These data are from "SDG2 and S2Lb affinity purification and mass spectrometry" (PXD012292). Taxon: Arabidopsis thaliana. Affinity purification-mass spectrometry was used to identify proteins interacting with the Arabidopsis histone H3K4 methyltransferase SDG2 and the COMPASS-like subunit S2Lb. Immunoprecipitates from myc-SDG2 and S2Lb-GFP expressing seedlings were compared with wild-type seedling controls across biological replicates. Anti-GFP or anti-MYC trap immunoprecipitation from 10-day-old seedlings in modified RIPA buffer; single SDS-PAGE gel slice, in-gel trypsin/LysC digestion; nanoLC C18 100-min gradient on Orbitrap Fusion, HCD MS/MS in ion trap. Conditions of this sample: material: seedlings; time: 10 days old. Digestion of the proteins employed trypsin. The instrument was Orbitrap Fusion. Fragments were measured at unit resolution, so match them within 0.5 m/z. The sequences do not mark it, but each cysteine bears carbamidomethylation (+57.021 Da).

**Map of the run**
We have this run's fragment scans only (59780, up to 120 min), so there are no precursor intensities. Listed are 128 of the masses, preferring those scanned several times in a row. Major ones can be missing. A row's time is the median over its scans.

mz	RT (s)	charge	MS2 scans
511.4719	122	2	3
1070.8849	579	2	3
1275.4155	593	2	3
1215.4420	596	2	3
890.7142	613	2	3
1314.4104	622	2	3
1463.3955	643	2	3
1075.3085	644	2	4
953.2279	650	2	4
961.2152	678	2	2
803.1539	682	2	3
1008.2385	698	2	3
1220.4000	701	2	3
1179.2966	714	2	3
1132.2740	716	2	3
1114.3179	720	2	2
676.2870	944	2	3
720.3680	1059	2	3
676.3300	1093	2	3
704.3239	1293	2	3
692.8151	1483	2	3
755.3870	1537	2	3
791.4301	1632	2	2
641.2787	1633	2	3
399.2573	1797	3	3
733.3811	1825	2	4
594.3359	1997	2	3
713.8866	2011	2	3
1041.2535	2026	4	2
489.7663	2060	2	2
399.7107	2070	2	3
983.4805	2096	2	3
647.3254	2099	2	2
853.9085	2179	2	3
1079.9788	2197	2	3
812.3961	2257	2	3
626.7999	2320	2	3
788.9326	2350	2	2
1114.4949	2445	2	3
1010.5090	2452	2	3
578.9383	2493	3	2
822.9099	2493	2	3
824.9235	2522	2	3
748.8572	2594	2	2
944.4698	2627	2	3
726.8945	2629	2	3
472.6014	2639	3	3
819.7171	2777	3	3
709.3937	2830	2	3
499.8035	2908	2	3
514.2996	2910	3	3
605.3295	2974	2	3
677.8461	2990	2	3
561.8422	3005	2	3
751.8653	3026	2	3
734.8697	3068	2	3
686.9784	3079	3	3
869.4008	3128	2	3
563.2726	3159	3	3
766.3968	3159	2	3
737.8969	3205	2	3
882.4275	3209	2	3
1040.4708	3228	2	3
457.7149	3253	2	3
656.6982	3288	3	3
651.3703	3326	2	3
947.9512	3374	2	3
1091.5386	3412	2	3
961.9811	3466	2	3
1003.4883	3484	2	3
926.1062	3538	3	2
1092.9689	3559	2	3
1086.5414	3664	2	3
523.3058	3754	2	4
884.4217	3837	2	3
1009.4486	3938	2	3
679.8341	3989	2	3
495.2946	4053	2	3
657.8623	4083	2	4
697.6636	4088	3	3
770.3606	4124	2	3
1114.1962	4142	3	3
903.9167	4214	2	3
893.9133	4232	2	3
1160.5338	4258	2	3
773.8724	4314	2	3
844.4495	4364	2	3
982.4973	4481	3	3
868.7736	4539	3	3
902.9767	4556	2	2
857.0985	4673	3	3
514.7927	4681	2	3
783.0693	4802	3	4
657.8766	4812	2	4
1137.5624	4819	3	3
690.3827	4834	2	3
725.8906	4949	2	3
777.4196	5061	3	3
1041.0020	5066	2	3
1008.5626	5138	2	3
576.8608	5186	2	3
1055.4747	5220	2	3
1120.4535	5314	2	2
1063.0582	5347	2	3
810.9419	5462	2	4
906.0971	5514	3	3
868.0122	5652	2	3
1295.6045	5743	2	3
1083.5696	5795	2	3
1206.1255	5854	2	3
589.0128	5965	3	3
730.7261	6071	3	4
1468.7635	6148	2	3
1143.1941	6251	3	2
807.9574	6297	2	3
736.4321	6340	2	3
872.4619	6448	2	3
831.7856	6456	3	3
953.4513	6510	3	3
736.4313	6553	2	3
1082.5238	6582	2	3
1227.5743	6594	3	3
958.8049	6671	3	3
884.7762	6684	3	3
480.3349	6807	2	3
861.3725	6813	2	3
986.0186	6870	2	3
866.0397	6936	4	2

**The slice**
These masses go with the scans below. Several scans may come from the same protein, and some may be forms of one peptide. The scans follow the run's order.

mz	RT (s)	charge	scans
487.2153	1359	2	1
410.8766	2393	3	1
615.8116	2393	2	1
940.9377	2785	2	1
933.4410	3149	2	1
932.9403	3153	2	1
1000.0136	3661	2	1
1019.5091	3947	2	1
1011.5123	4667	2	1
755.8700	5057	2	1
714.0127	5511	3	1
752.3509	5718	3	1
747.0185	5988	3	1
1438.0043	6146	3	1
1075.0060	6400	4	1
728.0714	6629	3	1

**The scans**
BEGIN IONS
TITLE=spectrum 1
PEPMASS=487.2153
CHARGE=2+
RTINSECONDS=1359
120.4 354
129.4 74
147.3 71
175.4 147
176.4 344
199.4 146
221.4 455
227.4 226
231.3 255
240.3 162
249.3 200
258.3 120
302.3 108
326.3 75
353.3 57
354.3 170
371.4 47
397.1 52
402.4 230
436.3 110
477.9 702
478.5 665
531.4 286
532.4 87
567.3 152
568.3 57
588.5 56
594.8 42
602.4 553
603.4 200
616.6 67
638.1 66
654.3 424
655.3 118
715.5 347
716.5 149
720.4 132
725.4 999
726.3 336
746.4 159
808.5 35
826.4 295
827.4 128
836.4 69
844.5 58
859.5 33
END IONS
Fragment ions: y3 +CTR (436.3) | y4 +M (567.3) | y5 +S (654.3) | y6 +A (725.4) | y7 +T (826.4) | b2 +FT (249.3) | y2-H2O (258.3) | y6-H2O^2 (354.3) | y7-H2O (808.5) | b3-H2O (302.3) | a2 (221.4) | precursor-H2O^2 (477.9) | y4+i (568.3) | y5+i (655.3) | y6+i (726.3) | y7+i (827.4)
Possible peptides:
#1 FTASMCTR: 0.99

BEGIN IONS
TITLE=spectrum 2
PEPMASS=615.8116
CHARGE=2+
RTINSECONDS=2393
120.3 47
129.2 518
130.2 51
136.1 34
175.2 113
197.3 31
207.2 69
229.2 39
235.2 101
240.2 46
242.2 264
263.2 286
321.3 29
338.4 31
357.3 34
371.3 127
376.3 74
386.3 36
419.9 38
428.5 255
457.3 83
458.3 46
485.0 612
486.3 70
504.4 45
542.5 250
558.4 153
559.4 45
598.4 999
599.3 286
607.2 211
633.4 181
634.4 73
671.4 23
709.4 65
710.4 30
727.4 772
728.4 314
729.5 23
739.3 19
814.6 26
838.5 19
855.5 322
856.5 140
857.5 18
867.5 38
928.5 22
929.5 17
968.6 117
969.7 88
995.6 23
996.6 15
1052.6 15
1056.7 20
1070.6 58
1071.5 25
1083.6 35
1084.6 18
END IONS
Fragment ions: y1 +R (175.2) | y2 +Y (338.4) | y4 +PY (598.4) | y5 +E (727.4) | y6 +K (855.5) | y6^2 (428.5) | y7 +L (968.6) | y7^2 (485.0) | y8 +D (1083.6) | y8^2 (542.5) | b2 +FD (263.2) | b3 +L (376.3) | b4 +K (504.4) | b5 +E (633.4) | y5-H2O (709.4) | b4-H2O (486.3) | a2 (235.2) | precursor-H2O^2 (607.2) | imm Y (136.1) | y4+i (599.3) | b5+i (634.4) | y5+i (728.4) | y6+i (856.5) | y7+i (969.7) | y8+i (1084.6)
Possible peptides:
#1 FDLKEPYYR: 0.99

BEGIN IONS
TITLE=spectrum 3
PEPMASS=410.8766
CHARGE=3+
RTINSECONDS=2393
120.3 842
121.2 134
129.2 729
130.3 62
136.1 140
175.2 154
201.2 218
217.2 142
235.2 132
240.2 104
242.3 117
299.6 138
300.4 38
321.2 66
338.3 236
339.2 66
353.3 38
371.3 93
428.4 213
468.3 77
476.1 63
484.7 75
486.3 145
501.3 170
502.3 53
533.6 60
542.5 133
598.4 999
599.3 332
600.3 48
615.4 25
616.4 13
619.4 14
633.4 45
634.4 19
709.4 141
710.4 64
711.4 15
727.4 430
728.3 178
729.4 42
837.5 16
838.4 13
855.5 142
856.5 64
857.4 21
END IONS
The same neutral mass as scan 2, at another charge and at about the same time. Shared peaks include that scan's b5, y1, y2, y4, y5, y6, y6^2 and y8^2.
Fragment ions: y1 +R (175.2) | y2 +Y (338.3) | y3 +Y (501.3) | y4 +P (598.4) | y4^2 (299.6) | y5 +E (727.4) | y6 +K (855.5) | y6^2 (428.4) | y8^2 +DL (542.5) | b5 (633.4) | y2-NH3 (321.2) | y5-H2O (709.4) | b4-H2O (486.3) | b5-H2O (615.4) | a2 (235.2) | imm F (120.3) | imm Y (136.1) | y3+i (502.3) | y4+i (599.3) | b5+i (634.4) | y5+i (728.3) | y6+i (856.5)
Possible peptides:
#1 FDLKEPYYR: 0.99

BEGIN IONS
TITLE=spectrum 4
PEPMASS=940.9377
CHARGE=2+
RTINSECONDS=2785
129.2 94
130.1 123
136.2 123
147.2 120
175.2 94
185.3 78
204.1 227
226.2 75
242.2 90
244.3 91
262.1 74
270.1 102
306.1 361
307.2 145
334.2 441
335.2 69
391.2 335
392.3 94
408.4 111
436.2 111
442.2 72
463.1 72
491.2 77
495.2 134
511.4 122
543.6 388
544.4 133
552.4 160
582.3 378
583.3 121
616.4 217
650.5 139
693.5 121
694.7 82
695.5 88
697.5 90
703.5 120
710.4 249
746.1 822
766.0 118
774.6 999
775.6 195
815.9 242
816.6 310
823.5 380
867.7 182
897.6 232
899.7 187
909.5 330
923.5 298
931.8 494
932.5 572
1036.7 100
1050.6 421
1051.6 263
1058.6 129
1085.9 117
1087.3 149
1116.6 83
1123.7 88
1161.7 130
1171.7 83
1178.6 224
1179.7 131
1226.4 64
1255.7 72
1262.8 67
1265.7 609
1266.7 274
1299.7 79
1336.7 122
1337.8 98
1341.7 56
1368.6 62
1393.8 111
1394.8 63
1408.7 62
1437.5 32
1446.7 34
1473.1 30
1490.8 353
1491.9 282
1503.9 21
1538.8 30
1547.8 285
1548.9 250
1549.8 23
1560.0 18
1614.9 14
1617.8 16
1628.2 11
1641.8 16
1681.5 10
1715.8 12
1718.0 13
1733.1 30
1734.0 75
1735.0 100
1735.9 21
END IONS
Fragment ions: y1 +K (147.2) | y2 +C (307.2) | y3 +T (408.4) | y4 +S (495.2) | y5 +S (582.3) | y6 +Q (710.4) | y7 +L (823.5) | y10 +GGI (1050.6) | y11 +Q (1178.6) | y12 +S (1265.7) | y13 +A (1336.7) | y14 +G (1393.8) | y14^2 (697.5) | y15 +P (1490.8) | y15^2 (746.1) | y16 +G (1547.8) | y16^2 (774.6) | y17 +W (1734.0) | y17^2 (867.7) | b2 +M(+15.99)W (334.2) | b3 +G (391.2) | b6 +PGA (616.4) | b7 +S (703.5) | b11 (1058.6) | b12 +L (1171.7) | b13 +Q (1299.7) | y1-H2O (129.2) | y1-NH3 (130.1) | y11-NH3 (1161.7) | a2 (306.1) | precursor-H2O^2 (931.8) | b3+i (392.3) | y5+i (583.3) | y10+i (1051.6) | y11+i (1179.7) | y12+i (1266.7) | y13+i (1337.8) | y14+i (1394.8) | y15+i (1491.9) | y16+i (1548.9)
Possible peptides:
#1 M(+15.99)WGPGASQGGILQSSTCK: 0.99

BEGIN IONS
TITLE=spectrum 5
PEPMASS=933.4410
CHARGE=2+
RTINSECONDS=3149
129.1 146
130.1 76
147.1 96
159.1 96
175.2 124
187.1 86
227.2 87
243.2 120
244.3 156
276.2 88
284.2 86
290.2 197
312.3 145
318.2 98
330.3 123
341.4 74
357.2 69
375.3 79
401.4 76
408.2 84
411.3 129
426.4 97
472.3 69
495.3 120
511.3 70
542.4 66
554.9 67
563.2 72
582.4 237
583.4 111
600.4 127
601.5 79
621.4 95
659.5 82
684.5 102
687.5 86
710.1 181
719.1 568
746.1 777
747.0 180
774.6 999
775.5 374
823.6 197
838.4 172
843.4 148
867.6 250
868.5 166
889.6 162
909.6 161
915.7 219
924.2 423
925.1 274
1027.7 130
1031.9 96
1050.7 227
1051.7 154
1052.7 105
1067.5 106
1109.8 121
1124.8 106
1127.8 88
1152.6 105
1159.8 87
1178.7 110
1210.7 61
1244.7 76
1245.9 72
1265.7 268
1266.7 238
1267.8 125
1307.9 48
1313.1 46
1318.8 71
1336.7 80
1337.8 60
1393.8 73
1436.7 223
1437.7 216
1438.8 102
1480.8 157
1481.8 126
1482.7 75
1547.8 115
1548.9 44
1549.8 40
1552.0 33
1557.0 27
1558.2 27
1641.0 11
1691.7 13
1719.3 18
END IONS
Fragment ions: y1 +K (147.1) | y3 +TC (408.2) | y4 +S (495.3) | y7 +LQS (823.6) | y10 +GGI (1050.7) | y11 +Q (1178.7) | y12 +S (1265.7) | y13 +A (1336.7) | y14 +G (1393.8) | y15^2 +P (746.1) | y16 +G (1547.8) | y16^2 (774.6) | y17^2 +W (867.6) | b2 +MW (318.2) | b3 +G (375.3) | b4 +P (472.3) | b6 +GA (600.4) | b7 +S (687.5) | y1-H2O (129.1) | y13-H2O (1318.8) | b3-H2O (357.2) | b5-H2O (511.3) | a7 (659.5) | a2 or y2-NH3 (290.2) | y5 or b6-H2O (582.4) | precursor-H2O^2 (924.2) | imm W (159.1) | y10+i (1051.7) | y13+i (1337.8) | y16+i (1548.9)
Possible peptides:
#1 MWGPGASQGGILQSSTCK picked at isotope +1: 0.99

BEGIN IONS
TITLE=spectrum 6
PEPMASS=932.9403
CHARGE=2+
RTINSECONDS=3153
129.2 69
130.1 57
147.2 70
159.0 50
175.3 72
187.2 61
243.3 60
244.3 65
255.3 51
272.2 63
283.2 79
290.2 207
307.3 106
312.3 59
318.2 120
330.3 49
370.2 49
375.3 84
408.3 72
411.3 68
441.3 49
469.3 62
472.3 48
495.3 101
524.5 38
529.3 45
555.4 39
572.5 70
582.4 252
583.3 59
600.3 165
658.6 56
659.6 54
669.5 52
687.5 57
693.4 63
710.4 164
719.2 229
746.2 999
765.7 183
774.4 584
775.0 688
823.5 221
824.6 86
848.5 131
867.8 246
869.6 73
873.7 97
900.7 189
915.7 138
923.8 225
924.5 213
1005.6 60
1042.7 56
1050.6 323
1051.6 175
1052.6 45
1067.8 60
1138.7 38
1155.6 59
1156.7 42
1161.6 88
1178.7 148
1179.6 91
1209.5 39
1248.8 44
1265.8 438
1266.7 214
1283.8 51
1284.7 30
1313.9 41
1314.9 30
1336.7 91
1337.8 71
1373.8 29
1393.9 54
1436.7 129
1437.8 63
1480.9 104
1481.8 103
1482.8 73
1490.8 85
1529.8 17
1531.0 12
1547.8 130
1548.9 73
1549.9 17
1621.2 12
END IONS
Against scan 4, this peptide measures about 15.99 Da lighter. Recurring here: scan 4's y12, y13, y14, y15, y15^2, y16, y16^2 and y17^2. Shifted by that mass: that scan's b2 to 318.2, b3 to 375.3, b6 to 600.3, b7 to 687.5, b12 to 1155.6.
Fragment ions: y1 +K (147.2) | y2 +C (307.3) | y3 +T (408.3) | y4 +S (495.3) | y6 +QS (710.4) | y7 +L (823.5) | y10 +GGI (1050.6) | y11 +Q (1178.7) | y12 +S (1265.8) | y13 +A (1336.7) | y14 +G (1393.9) | y15 +P (1490.8) | y15^2 (746.2) | y16 +G (1547.8) | y16^2 (774.4) | y17^2 +W (867.8) | b2 +MW (318.2) | b3 +G (375.3) | b4 +P (472.3) | b5 +G (529.3) | b6 +A (600.3) | b7 +S (687.5) | b12 (1155.6) | b13 +Q (1283.8) | y1-H2O (129.2) | y6-NH3 (693.4) | y11-NH3 (1161.6) | y12-NH3 (1248.8) | y16-H2O (1529.8) | y16-H2O^2 (765.7) | b12-NH3 (1138.7) | a6 (572.5) | a2 or y2-NH3 (290.2) | y5 or b6-H2O (582.4) | precursor-H2O^2 (923.8) | y7+i (824.6) | y10+i (1051.6) | b12+i (1156.7) | y11+i (1179.6) | b13+i (1284.7) | y13+i (1337.8) | y16+i (1548.9)
Possible peptides:
#1 MWGPGASQGGILQSSTCK: 0.99

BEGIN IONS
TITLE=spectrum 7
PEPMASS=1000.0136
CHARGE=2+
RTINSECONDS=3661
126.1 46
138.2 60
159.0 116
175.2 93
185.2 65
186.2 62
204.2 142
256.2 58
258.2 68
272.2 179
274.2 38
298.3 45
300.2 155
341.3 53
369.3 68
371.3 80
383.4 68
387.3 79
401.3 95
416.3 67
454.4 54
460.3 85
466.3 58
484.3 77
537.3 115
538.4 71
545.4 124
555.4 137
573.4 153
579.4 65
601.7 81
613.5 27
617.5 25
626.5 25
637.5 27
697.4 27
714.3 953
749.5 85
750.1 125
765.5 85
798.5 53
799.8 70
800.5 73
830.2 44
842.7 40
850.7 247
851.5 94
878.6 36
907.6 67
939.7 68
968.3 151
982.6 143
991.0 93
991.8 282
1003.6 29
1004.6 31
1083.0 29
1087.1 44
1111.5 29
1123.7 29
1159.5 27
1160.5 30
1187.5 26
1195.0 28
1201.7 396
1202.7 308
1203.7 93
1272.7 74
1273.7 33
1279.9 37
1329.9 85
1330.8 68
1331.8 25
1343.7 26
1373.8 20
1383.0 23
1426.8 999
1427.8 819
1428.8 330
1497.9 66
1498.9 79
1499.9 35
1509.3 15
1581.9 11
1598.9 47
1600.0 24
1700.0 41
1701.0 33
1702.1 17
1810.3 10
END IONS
Fragment ions: y1 +R (175.2) | y3 +QI (416.3) | y4 +Y (579.4) | y5 +W (765.5) | y7 +TH (1003.6) | y9 +PT (1201.7) | y9^2 (601.7) | y10 +A (1272.7) | y11 +G (1329.9) | y12 +P (1426.8) | y12^2 (714.3) | y13 +A (1497.9) | y13^2 (749.5) | y14 +T (1598.9) | y15 +T (1700.0) | y15^2 (850.7) | b2 +WL (300.2) | b3 +T (401.3) | b5 +TA (573.4) | b8 +PGA (798.5) | y14-NH3 (1581.9) | b3-H2O (383.4) | b4-H2O (484.3) | b5-H2O (555.4) | a2 (272.2) | a5 (545.4) | precursor-H2O^2 (991.0) | y9+i (1202.7) | y10+i (1273.7) | y11+i (1330.8) | y12+i (1427.8) | y14+i (1600.0) | y15+i (1701.0)
Possible peptides:
#1 WLTTAPGAPTTHWYQIR: 0.99

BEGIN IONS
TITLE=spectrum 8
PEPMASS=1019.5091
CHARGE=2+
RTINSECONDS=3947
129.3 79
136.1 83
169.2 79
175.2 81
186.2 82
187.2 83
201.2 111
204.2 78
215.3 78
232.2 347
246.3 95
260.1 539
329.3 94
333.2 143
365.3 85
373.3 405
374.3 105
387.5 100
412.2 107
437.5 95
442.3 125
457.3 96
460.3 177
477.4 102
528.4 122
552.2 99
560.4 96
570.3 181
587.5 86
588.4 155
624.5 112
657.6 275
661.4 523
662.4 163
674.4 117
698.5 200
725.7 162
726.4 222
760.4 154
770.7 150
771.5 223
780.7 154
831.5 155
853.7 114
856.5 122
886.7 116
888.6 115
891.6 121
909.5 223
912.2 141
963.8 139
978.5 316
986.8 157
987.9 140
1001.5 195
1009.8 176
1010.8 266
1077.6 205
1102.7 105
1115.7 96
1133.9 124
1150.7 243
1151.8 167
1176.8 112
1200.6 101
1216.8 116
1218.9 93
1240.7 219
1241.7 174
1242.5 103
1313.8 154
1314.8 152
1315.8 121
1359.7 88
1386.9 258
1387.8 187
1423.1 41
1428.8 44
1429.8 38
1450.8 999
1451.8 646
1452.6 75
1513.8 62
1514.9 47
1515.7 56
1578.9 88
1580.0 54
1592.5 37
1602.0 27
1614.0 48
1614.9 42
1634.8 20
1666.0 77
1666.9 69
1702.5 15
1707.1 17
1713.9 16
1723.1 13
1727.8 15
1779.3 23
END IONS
Fragment ions: y1 +R (175.2) | y3 +TG (333.2) | y7 (760.4) | y8 +A (831.5) | y9 +M(+15.99) (978.5) | y10 +V (1077.6) | y11 +Y (1240.7) | y13 +PI (1450.8) | y14 +Q (1578.9) | y15 +S (1666.0) | b2 +CV (260.1) | b3 +L (373.3) | b4 +S (460.3) | b5 +Q (588.4) | y2-NH3 (215.3) | b4-H2O (442.3) | b5-H2O (570.3) | y2 or a2 (232.2) | precursor-H2O^2 (1010.8) | imm Y (136.1) | b3+i (374.3) | y11+i (1241.7) | y13+i (1451.8) | y14+i (1580.0) | y15+i (1666.9)
Possible peptides:
#1 CVLSQPIYVM(+15.99)AGQEITGR: 0.99

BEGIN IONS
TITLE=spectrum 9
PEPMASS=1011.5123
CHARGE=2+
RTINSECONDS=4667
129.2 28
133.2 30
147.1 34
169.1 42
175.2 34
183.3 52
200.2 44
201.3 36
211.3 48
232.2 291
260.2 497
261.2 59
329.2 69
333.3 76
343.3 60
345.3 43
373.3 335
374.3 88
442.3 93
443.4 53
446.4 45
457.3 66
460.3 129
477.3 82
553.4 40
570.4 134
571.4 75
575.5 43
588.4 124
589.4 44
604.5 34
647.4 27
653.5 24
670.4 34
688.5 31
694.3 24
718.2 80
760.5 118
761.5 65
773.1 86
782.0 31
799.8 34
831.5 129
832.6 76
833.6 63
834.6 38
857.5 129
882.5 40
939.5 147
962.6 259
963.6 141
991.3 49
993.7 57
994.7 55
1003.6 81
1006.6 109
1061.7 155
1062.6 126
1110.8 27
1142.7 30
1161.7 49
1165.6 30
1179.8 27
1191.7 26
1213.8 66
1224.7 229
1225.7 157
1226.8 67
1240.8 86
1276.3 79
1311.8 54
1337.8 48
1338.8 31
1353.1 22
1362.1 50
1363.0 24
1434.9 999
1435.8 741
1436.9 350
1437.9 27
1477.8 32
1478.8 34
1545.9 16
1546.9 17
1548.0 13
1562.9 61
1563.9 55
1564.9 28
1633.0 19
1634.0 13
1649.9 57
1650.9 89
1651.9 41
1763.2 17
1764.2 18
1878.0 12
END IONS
Relative to scan 8, this peptide measures about 15.99 Da lighter. Shared peaks include that scan's b2, b3, b4, b5, y1, y3, y7 and y8. Shifted by that mass: scan 8's y9 to 962.6, y10 to 1061.7, y11 to 1224.7, y13 to 1434.9, y14 to 1562.9.
Fragment ions: y1 +R (175.2) | y3 +TG (333.3) | y4 +I (446.4) | y5 +E (575.5) | y7 +GQ (760.5) | y8 +A (831.5) | y9 +M (962.6) | y10 +V (1061.7) | y11 +Y (1224.7) | y12 +I (1337.8) | y13 +P (1434.9) | y14 +Q (1562.9) | y14^2 (782.0) | y15 +S (1649.9) | b2 +CV (260.2) | b3 +L (373.3) | b4 +S (460.3) | b5 +Q (588.4) | b10 (1191.7) | y14-NH3 (1545.9) | y14-H2O^2 (773.1) | b4-H2O (442.3) | b5-H2O (570.4) | a1 (133.2) | a3 (345.3) | y2 or a2 (232.2) | b3+i (374.3) | b5+i (589.4) | y7+i (761.5) | y8+i (832.6) | y9+i (963.6) | y10+i (1062.6) | y11+i (1225.7) | y12+i (1338.8) | y13+i (1435.8) | y14-NH3+i (1546.9) | y14+i (1563.9)
Possible peptides:
#1 CVLSQPIYVMAGQEITGR: 0.99

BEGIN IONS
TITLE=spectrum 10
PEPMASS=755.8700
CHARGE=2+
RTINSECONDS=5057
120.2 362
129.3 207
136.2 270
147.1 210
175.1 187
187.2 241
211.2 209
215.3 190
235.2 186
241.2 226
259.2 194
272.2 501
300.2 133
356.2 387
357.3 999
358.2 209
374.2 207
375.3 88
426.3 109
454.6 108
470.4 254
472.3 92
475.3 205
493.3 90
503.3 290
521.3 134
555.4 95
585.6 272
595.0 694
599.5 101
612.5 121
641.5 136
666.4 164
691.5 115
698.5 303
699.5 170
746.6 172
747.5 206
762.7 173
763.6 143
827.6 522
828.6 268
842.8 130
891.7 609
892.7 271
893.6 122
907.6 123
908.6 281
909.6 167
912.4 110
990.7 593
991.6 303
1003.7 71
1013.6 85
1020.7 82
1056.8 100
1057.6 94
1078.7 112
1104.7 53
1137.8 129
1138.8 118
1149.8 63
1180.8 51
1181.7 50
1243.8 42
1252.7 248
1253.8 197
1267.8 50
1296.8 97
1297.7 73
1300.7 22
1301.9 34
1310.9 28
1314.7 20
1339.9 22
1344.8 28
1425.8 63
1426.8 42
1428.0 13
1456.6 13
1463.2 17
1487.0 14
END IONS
Fragment ions: y1 +K (147.1) | y3 +PL (357.3) | y4 +I (470.4) | y6 +ID (698.5) | y7 +E (827.6) | y8 +Y (990.7) | y9 +F (1137.8) | y10 +D (1252.7) | y11^2 +E (691.5) | b2 +EE (259.2) | b3 +D (374.2) | b4 +F (521.3) | b2-H2O (241.2) | b3-H2O (356.2) | b4-H2O (503.3) | b5-H2O (666.4) | a4 (493.3) | imm F (120.2) | imm Y (136.2) | y3+i (358.2) | y6+i (699.5) | y7+i (828.6) | y8+i (991.6) | y10+i (1253.8)
Possible peptides:
#1 EEDFYEIDIPLK: 0.99

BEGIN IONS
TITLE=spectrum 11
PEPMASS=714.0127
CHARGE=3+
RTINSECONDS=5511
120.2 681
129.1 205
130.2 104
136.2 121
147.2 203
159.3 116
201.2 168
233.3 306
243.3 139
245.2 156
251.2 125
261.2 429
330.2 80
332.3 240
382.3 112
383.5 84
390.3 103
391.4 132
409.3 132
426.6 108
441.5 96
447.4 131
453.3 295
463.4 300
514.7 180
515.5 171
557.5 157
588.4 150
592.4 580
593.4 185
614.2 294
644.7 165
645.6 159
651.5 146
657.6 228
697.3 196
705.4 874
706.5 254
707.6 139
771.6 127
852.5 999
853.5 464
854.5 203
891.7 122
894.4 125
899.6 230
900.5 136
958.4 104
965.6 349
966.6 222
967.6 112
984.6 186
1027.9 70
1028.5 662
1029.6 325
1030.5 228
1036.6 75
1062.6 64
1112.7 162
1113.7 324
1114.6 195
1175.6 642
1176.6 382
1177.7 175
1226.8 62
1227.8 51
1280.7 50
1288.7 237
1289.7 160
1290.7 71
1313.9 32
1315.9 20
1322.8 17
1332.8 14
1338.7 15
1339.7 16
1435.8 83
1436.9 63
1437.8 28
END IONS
Fragment ions: y1 +K (147.2) | y2 +N (261.2) | y3 +A (332.3) | y4 +M (463.4) | y5 +E (592.4) | y6 +I (705.4) | y7 +F (852.5) | y8 +L (965.6) | y9 +F (1112.7) | b2 +IH (251.2) | b3 +M (382.3) | b4 +A (453.3) | b6 +PF (697.3) | b8 +SD (899.6) | b9 +E (1028.5) | b9^2 (514.7) | b10 +F (1175.6) | b10^2 (588.4) | b11 +L (1288.7) | b12 +F (1435.8) | y1-H2O (129.1) | y2-H2O (243.3) | b2-H2O (233.3) | imm F (120.2) | y5+i (593.4) | y6+i (706.5) | y7+i (853.5) | b8+i (900.5) | y8+i (966.6) | b9+i (1029.6) | b10+i (1176.6) | b11+i (1289.7) | b12+i (1436.9)
Possible peptides:
#1 IHMAPFSDEFLFIEMANK: 0.99

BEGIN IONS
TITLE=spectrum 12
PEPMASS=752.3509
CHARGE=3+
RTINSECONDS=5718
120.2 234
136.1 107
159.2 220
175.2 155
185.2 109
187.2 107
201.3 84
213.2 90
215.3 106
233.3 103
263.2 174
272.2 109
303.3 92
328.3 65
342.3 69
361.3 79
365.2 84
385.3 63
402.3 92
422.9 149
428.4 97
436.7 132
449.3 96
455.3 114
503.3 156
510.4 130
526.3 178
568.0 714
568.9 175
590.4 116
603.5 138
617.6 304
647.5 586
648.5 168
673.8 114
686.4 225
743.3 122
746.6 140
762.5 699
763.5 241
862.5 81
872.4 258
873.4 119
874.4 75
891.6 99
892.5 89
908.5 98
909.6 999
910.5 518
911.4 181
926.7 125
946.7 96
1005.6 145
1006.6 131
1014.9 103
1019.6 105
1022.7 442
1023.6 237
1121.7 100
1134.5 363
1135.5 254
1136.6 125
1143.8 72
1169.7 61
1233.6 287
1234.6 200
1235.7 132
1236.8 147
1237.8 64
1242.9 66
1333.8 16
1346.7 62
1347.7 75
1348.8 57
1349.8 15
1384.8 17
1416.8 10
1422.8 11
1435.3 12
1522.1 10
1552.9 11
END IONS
Fragment ions: y1 +R (175.2) | y2 +Q (303.3) | y3 +V (402.3) | y4 +T (503.3) | y5 +S (590.4) | y6 +G (647.5) | y7 +D (762.5) | y8 +F (909.6) | y9 +L (1022.7) | y10 +V (1121.7) | y11 +D (1236.8) | b3 +M(+15.99)HG (342.3) | b4 +L (455.3) | b5 +A (526.3) | b6 +C (686.4) | b7 +W (872.4) | b8 +F (1019.6) | b8^2 (510.4) | b9 +D (1134.5) | b9^2 (568.0) | b10 +V (1233.6) | b10^2 (617.6) | b11 +L (1346.7) | b11^2 (673.8) | y3-NH3 (385.3) | y8-H2O (891.6) | y9-NH3 (1005.6) | precursor-H2O^3 (746.6) | imm F (120.2) | imm W (159.2) | y6+i (648.5) | y7+i (763.5) | b7+i (873.4) | y8+i (910.5) | y9+i (1023.6) | b9+i (1135.5) | b10+i (1234.6) | y11+i (1237.8)
Possible peptides:
#1 M(+15.99)HGLACWFDVLFDGSTVQR: 0.99

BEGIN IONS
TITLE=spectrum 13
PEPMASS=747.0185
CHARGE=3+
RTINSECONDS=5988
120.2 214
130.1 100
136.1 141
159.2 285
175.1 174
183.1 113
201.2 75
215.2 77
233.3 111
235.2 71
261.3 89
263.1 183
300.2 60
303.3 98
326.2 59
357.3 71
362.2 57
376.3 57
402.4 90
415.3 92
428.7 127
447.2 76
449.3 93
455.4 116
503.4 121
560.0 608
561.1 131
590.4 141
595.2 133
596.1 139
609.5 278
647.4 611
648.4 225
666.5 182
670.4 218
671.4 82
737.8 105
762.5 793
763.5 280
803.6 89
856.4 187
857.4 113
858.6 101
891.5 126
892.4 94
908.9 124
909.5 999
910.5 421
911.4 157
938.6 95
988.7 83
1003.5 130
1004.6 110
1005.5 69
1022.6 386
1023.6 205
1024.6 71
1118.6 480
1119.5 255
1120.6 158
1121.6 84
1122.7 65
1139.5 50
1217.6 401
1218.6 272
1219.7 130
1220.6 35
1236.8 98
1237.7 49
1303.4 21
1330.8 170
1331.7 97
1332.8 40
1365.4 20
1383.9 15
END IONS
Relative to scan 12, the neutral mass is about 16.00 Da lighter. Shared peaks include that scan's y3, y4, y5, y6, y7, y8, y9 and y11. Moved by the same mass: that scan's b3 to 326.2, b6 to 670.4, b7 to 856.4, b8 to 1003.5, b9 to 1118.6.
Fragment ions: y1 +R (175.1) | y2 +Q (303.3) | y3 +V (402.4) | y4 +T (503.4) | y5 +S (590.4) | y6 +G (647.4) | y7 +D (762.5) | y8 +F (909.5) | y8^2 (455.4) | y9 +L (1022.6) | y11 +DV (1236.8) | y12 +F (1383.9) | b3 +MHG (326.2) | b6 +LAC (670.4) | b7 +W (856.4) | b7^2 (428.7) | b8 +F (1003.5) | b9 +D (1118.6) | b9^2 (560.0) | b10 +V (1217.6) | b10^2 (609.5) | b11 +L (1330.8) | y8-H2O (891.5) | imm F (120.2) | imm W (159.2) | y6+i (648.4) | b6+i (671.4) | y7+i (763.5) | b7+i (857.4) | y8+i (910.5) | y9+i (1023.6) | b9+i (1119.5) | b10+i (1218.6) | y11+i (1237.7) | b11+i (1331.7)
Possible peptides:
#1 MHGLACWFDVLFDGSTVQR: 0.99

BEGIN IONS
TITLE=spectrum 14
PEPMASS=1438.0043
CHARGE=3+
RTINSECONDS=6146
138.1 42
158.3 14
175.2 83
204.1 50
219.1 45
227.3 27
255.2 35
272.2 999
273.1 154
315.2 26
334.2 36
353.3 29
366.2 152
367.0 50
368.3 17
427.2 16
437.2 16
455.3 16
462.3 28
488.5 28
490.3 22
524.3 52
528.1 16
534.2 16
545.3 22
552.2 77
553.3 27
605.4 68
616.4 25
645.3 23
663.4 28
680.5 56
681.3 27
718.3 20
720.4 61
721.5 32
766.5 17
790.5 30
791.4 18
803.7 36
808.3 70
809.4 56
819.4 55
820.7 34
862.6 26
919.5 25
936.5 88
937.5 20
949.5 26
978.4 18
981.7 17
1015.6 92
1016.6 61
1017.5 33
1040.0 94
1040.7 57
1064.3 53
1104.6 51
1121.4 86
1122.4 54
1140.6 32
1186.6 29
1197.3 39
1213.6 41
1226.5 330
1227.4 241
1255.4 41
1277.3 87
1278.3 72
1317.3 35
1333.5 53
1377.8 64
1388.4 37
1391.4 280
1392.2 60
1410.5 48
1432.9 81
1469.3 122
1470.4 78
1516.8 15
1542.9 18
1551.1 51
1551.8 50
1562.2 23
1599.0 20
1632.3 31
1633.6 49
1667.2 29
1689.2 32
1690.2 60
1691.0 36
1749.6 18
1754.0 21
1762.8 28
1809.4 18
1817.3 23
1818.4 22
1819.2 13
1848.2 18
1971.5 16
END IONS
Fragment ions: y1 +R (175.2) | y2 +P (272.2) | y5 +AFD (605.4) | y6 +D (720.4) | y7 +V (819.4) | y9 +PV (1015.6) | y20^2 (1121.4) | y22^2 +PL (1226.5) | b2 +AM(+15.99) (219.1) | b3 +F (366.2) | b4 +W (552.2) | b6 +QQ (808.3) | b7 +Q (936.5) | y2-NH3 (255.2) | b5-NH3 (663.4) | b7-NH3 (919.5) | a4 (524.3) | b3+i (367.0) | b4+i (553.3) | y6+i (721.5) | b7+i (937.5) | y9+i (1016.6)
Possible peptides:
#1 AM(+15.99)FWQQQNYYGVDLTPLYGSAHQGYFSQPVVDAFDPR: 0.99

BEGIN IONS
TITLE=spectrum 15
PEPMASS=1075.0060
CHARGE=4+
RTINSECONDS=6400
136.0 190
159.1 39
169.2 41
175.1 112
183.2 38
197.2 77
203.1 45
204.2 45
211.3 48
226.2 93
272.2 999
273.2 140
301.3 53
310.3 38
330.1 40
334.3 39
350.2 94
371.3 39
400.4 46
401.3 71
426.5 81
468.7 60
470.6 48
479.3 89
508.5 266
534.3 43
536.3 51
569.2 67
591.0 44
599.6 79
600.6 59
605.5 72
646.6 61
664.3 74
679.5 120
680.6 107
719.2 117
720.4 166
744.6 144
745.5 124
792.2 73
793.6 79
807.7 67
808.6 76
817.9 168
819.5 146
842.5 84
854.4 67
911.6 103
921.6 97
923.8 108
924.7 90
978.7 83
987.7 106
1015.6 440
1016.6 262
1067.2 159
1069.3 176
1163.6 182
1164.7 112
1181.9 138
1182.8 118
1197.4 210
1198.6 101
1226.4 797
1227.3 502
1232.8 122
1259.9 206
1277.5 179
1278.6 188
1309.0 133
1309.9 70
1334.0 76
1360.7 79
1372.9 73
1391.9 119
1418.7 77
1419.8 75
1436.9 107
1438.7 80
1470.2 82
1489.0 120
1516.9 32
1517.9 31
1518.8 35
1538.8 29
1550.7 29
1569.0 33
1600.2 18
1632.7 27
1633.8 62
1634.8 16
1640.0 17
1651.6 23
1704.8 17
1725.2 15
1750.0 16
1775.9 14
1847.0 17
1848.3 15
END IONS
Fragment ions: y2 +PR (272.2) | y4 +FD (534.3) | y5 +A (605.5) | y6 +D (720.4) | y7 +V (819.5) | y9 +PV (1015.6) | y9^2 (508.5) | y22^2 (1226.4) | y22^3 (817.9) | y28^2 (1550.7) | b2 +AM (203.1) | b3 +F (350.2) | b4 +W (536.3) | b5 +Q (664.3) | b9 (1197.4) | b10 +Y (1360.7) | b12 +GV (1516.9) | b20^2 (1181.9) | y1 or a2 (175.1) | imm Y (136.0) | imm W (159.1) | y9+i (1016.6) | b12+i (1517.9)
Possible peptides:
#1 AMFWQQQNYYGVDLTPLYGSAHQGYFSQPVVDAFDPR picked at isotope +1: 0.60
#2 AMFWQQQ(+0.98)NYYGVDLTPLYGSAHQGYFSQPVVDAFDPR: 0.05
#3 AMFWQQQN(+0.98)YYGVDLTPLYGSAHQGYFSQPVVDAFDPR: 0.05
#4 AMFWQQ(+0.98)QNYYGVDLTPLYGSAHQGYFSQPVVDAFDPR: 0.05
#5 anything else: 0.25
Either deamidation, or the instrument picked a heavier isotope.

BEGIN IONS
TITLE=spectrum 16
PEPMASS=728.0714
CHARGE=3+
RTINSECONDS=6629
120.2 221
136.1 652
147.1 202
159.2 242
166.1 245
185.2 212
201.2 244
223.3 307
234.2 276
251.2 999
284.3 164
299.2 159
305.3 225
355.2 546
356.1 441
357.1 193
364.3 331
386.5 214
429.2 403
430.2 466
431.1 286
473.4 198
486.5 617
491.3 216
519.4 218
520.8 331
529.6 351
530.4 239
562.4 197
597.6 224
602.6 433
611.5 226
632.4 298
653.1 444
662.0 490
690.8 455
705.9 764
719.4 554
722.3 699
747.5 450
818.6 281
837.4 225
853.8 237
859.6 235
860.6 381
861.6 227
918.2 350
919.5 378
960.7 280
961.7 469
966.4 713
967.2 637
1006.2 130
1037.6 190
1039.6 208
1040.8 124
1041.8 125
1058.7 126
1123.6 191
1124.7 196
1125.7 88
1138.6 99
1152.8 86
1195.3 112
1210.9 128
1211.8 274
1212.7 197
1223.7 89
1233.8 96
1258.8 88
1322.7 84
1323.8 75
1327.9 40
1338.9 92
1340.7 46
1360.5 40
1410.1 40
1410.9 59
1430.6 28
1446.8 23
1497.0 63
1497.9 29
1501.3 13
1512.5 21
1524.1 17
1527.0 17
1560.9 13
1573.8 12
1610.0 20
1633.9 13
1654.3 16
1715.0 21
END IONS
Fragment ions: y1 +K (147.1) | y3 +SA (305.3) | y5 +TL (519.4) | y6 +L (632.4) | y7 +D (747.5) | y8 +I (860.6) | y9 +T (961.7) | y10 +Y (1124.7) | y11 +S (1211.8) | y13 +AQ (1410.9) | y13^2 (705.9) | y16^2 +AHS (853.8) | y18^2 +LI (966.4) | y19^3 +H (690.8) | b2 +LH (251.2) | b3 +L (364.3) | b9^2 (486.5) | b10 +S (1058.7) | b10^2 (529.6) | b11^2 +Y (611.5) | b12 +T (1322.7) | b12^2 (662.0) | y2-NH3 (201.2) | y11-H2O^2 (597.6) | b11-H2O^2 (602.6) | b12-H2O^2 (653.1) | a2 (223.3) | precursor-H2O^3 (722.3) | imm Y (136.1) | y8+i (861.6) | y10+i (1125.7) | y11+i (1212.7) | b12+i (1323.8)
Possible peptides:
#1 LHLIAHSAQSYTIDLTLSAK: 0.90

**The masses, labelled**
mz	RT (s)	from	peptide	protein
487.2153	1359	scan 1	FTASMCTR	PRMT13
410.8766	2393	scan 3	FDLKEPYYR	PRMT13
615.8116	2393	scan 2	FDLKEPYYR	PRMT13
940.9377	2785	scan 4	M(+15.99)WGPGASQGGILQSSTCK	PRMT13
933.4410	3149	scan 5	MWGPGASQGGILQSSTCK picked at isotope +1	PRMT13
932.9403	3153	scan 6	MWGPGASQGGILQSSTCK	PRMT13
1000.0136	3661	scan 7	WLTTAPGAPTTHWYQIR	PRMT13
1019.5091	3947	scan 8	CVLSQPIYVM(+15.99)AGQEITGR	PRMT13
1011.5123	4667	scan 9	CVLSQPIYVMAGQEITGR	PRMT13
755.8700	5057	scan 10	EEDFYEIDIPLK	PRMT13
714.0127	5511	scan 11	IHMAPFSDEFLFIEMANK	PRMT13
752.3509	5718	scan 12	M(+15.99)HGLACWFDVLFDGSTVQR	PRMT13
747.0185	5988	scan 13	MHGLACWFDVLFDGSTVQR	PRMT13
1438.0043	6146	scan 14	AM(+15.99)FWQQQNYYGVDLTPLYGSAHQGYFSQPVVDAFDPR	PRMT13
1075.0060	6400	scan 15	AMFWQQQNYYGVDLTPLYGSAHQGYFSQPVVDAFDPR picked at isotope +1 (uncertain)	PRMT13, if the peptide is right
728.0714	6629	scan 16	LHLIAHSAQSYTIDLTLSAK	PRMT13

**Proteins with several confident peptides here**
- Scans 1, 2, 3, 4, 5, 6, 7, 8, 9, 10, 11, 12, 13, 14 and 16: 10 peptides of Probable histone-arginine methyltransferase 1.3 (PRMT13, Q84W92). These scans cover residues 293-347 and 365-485 of its 535 residues. Scan 15 may belong here too.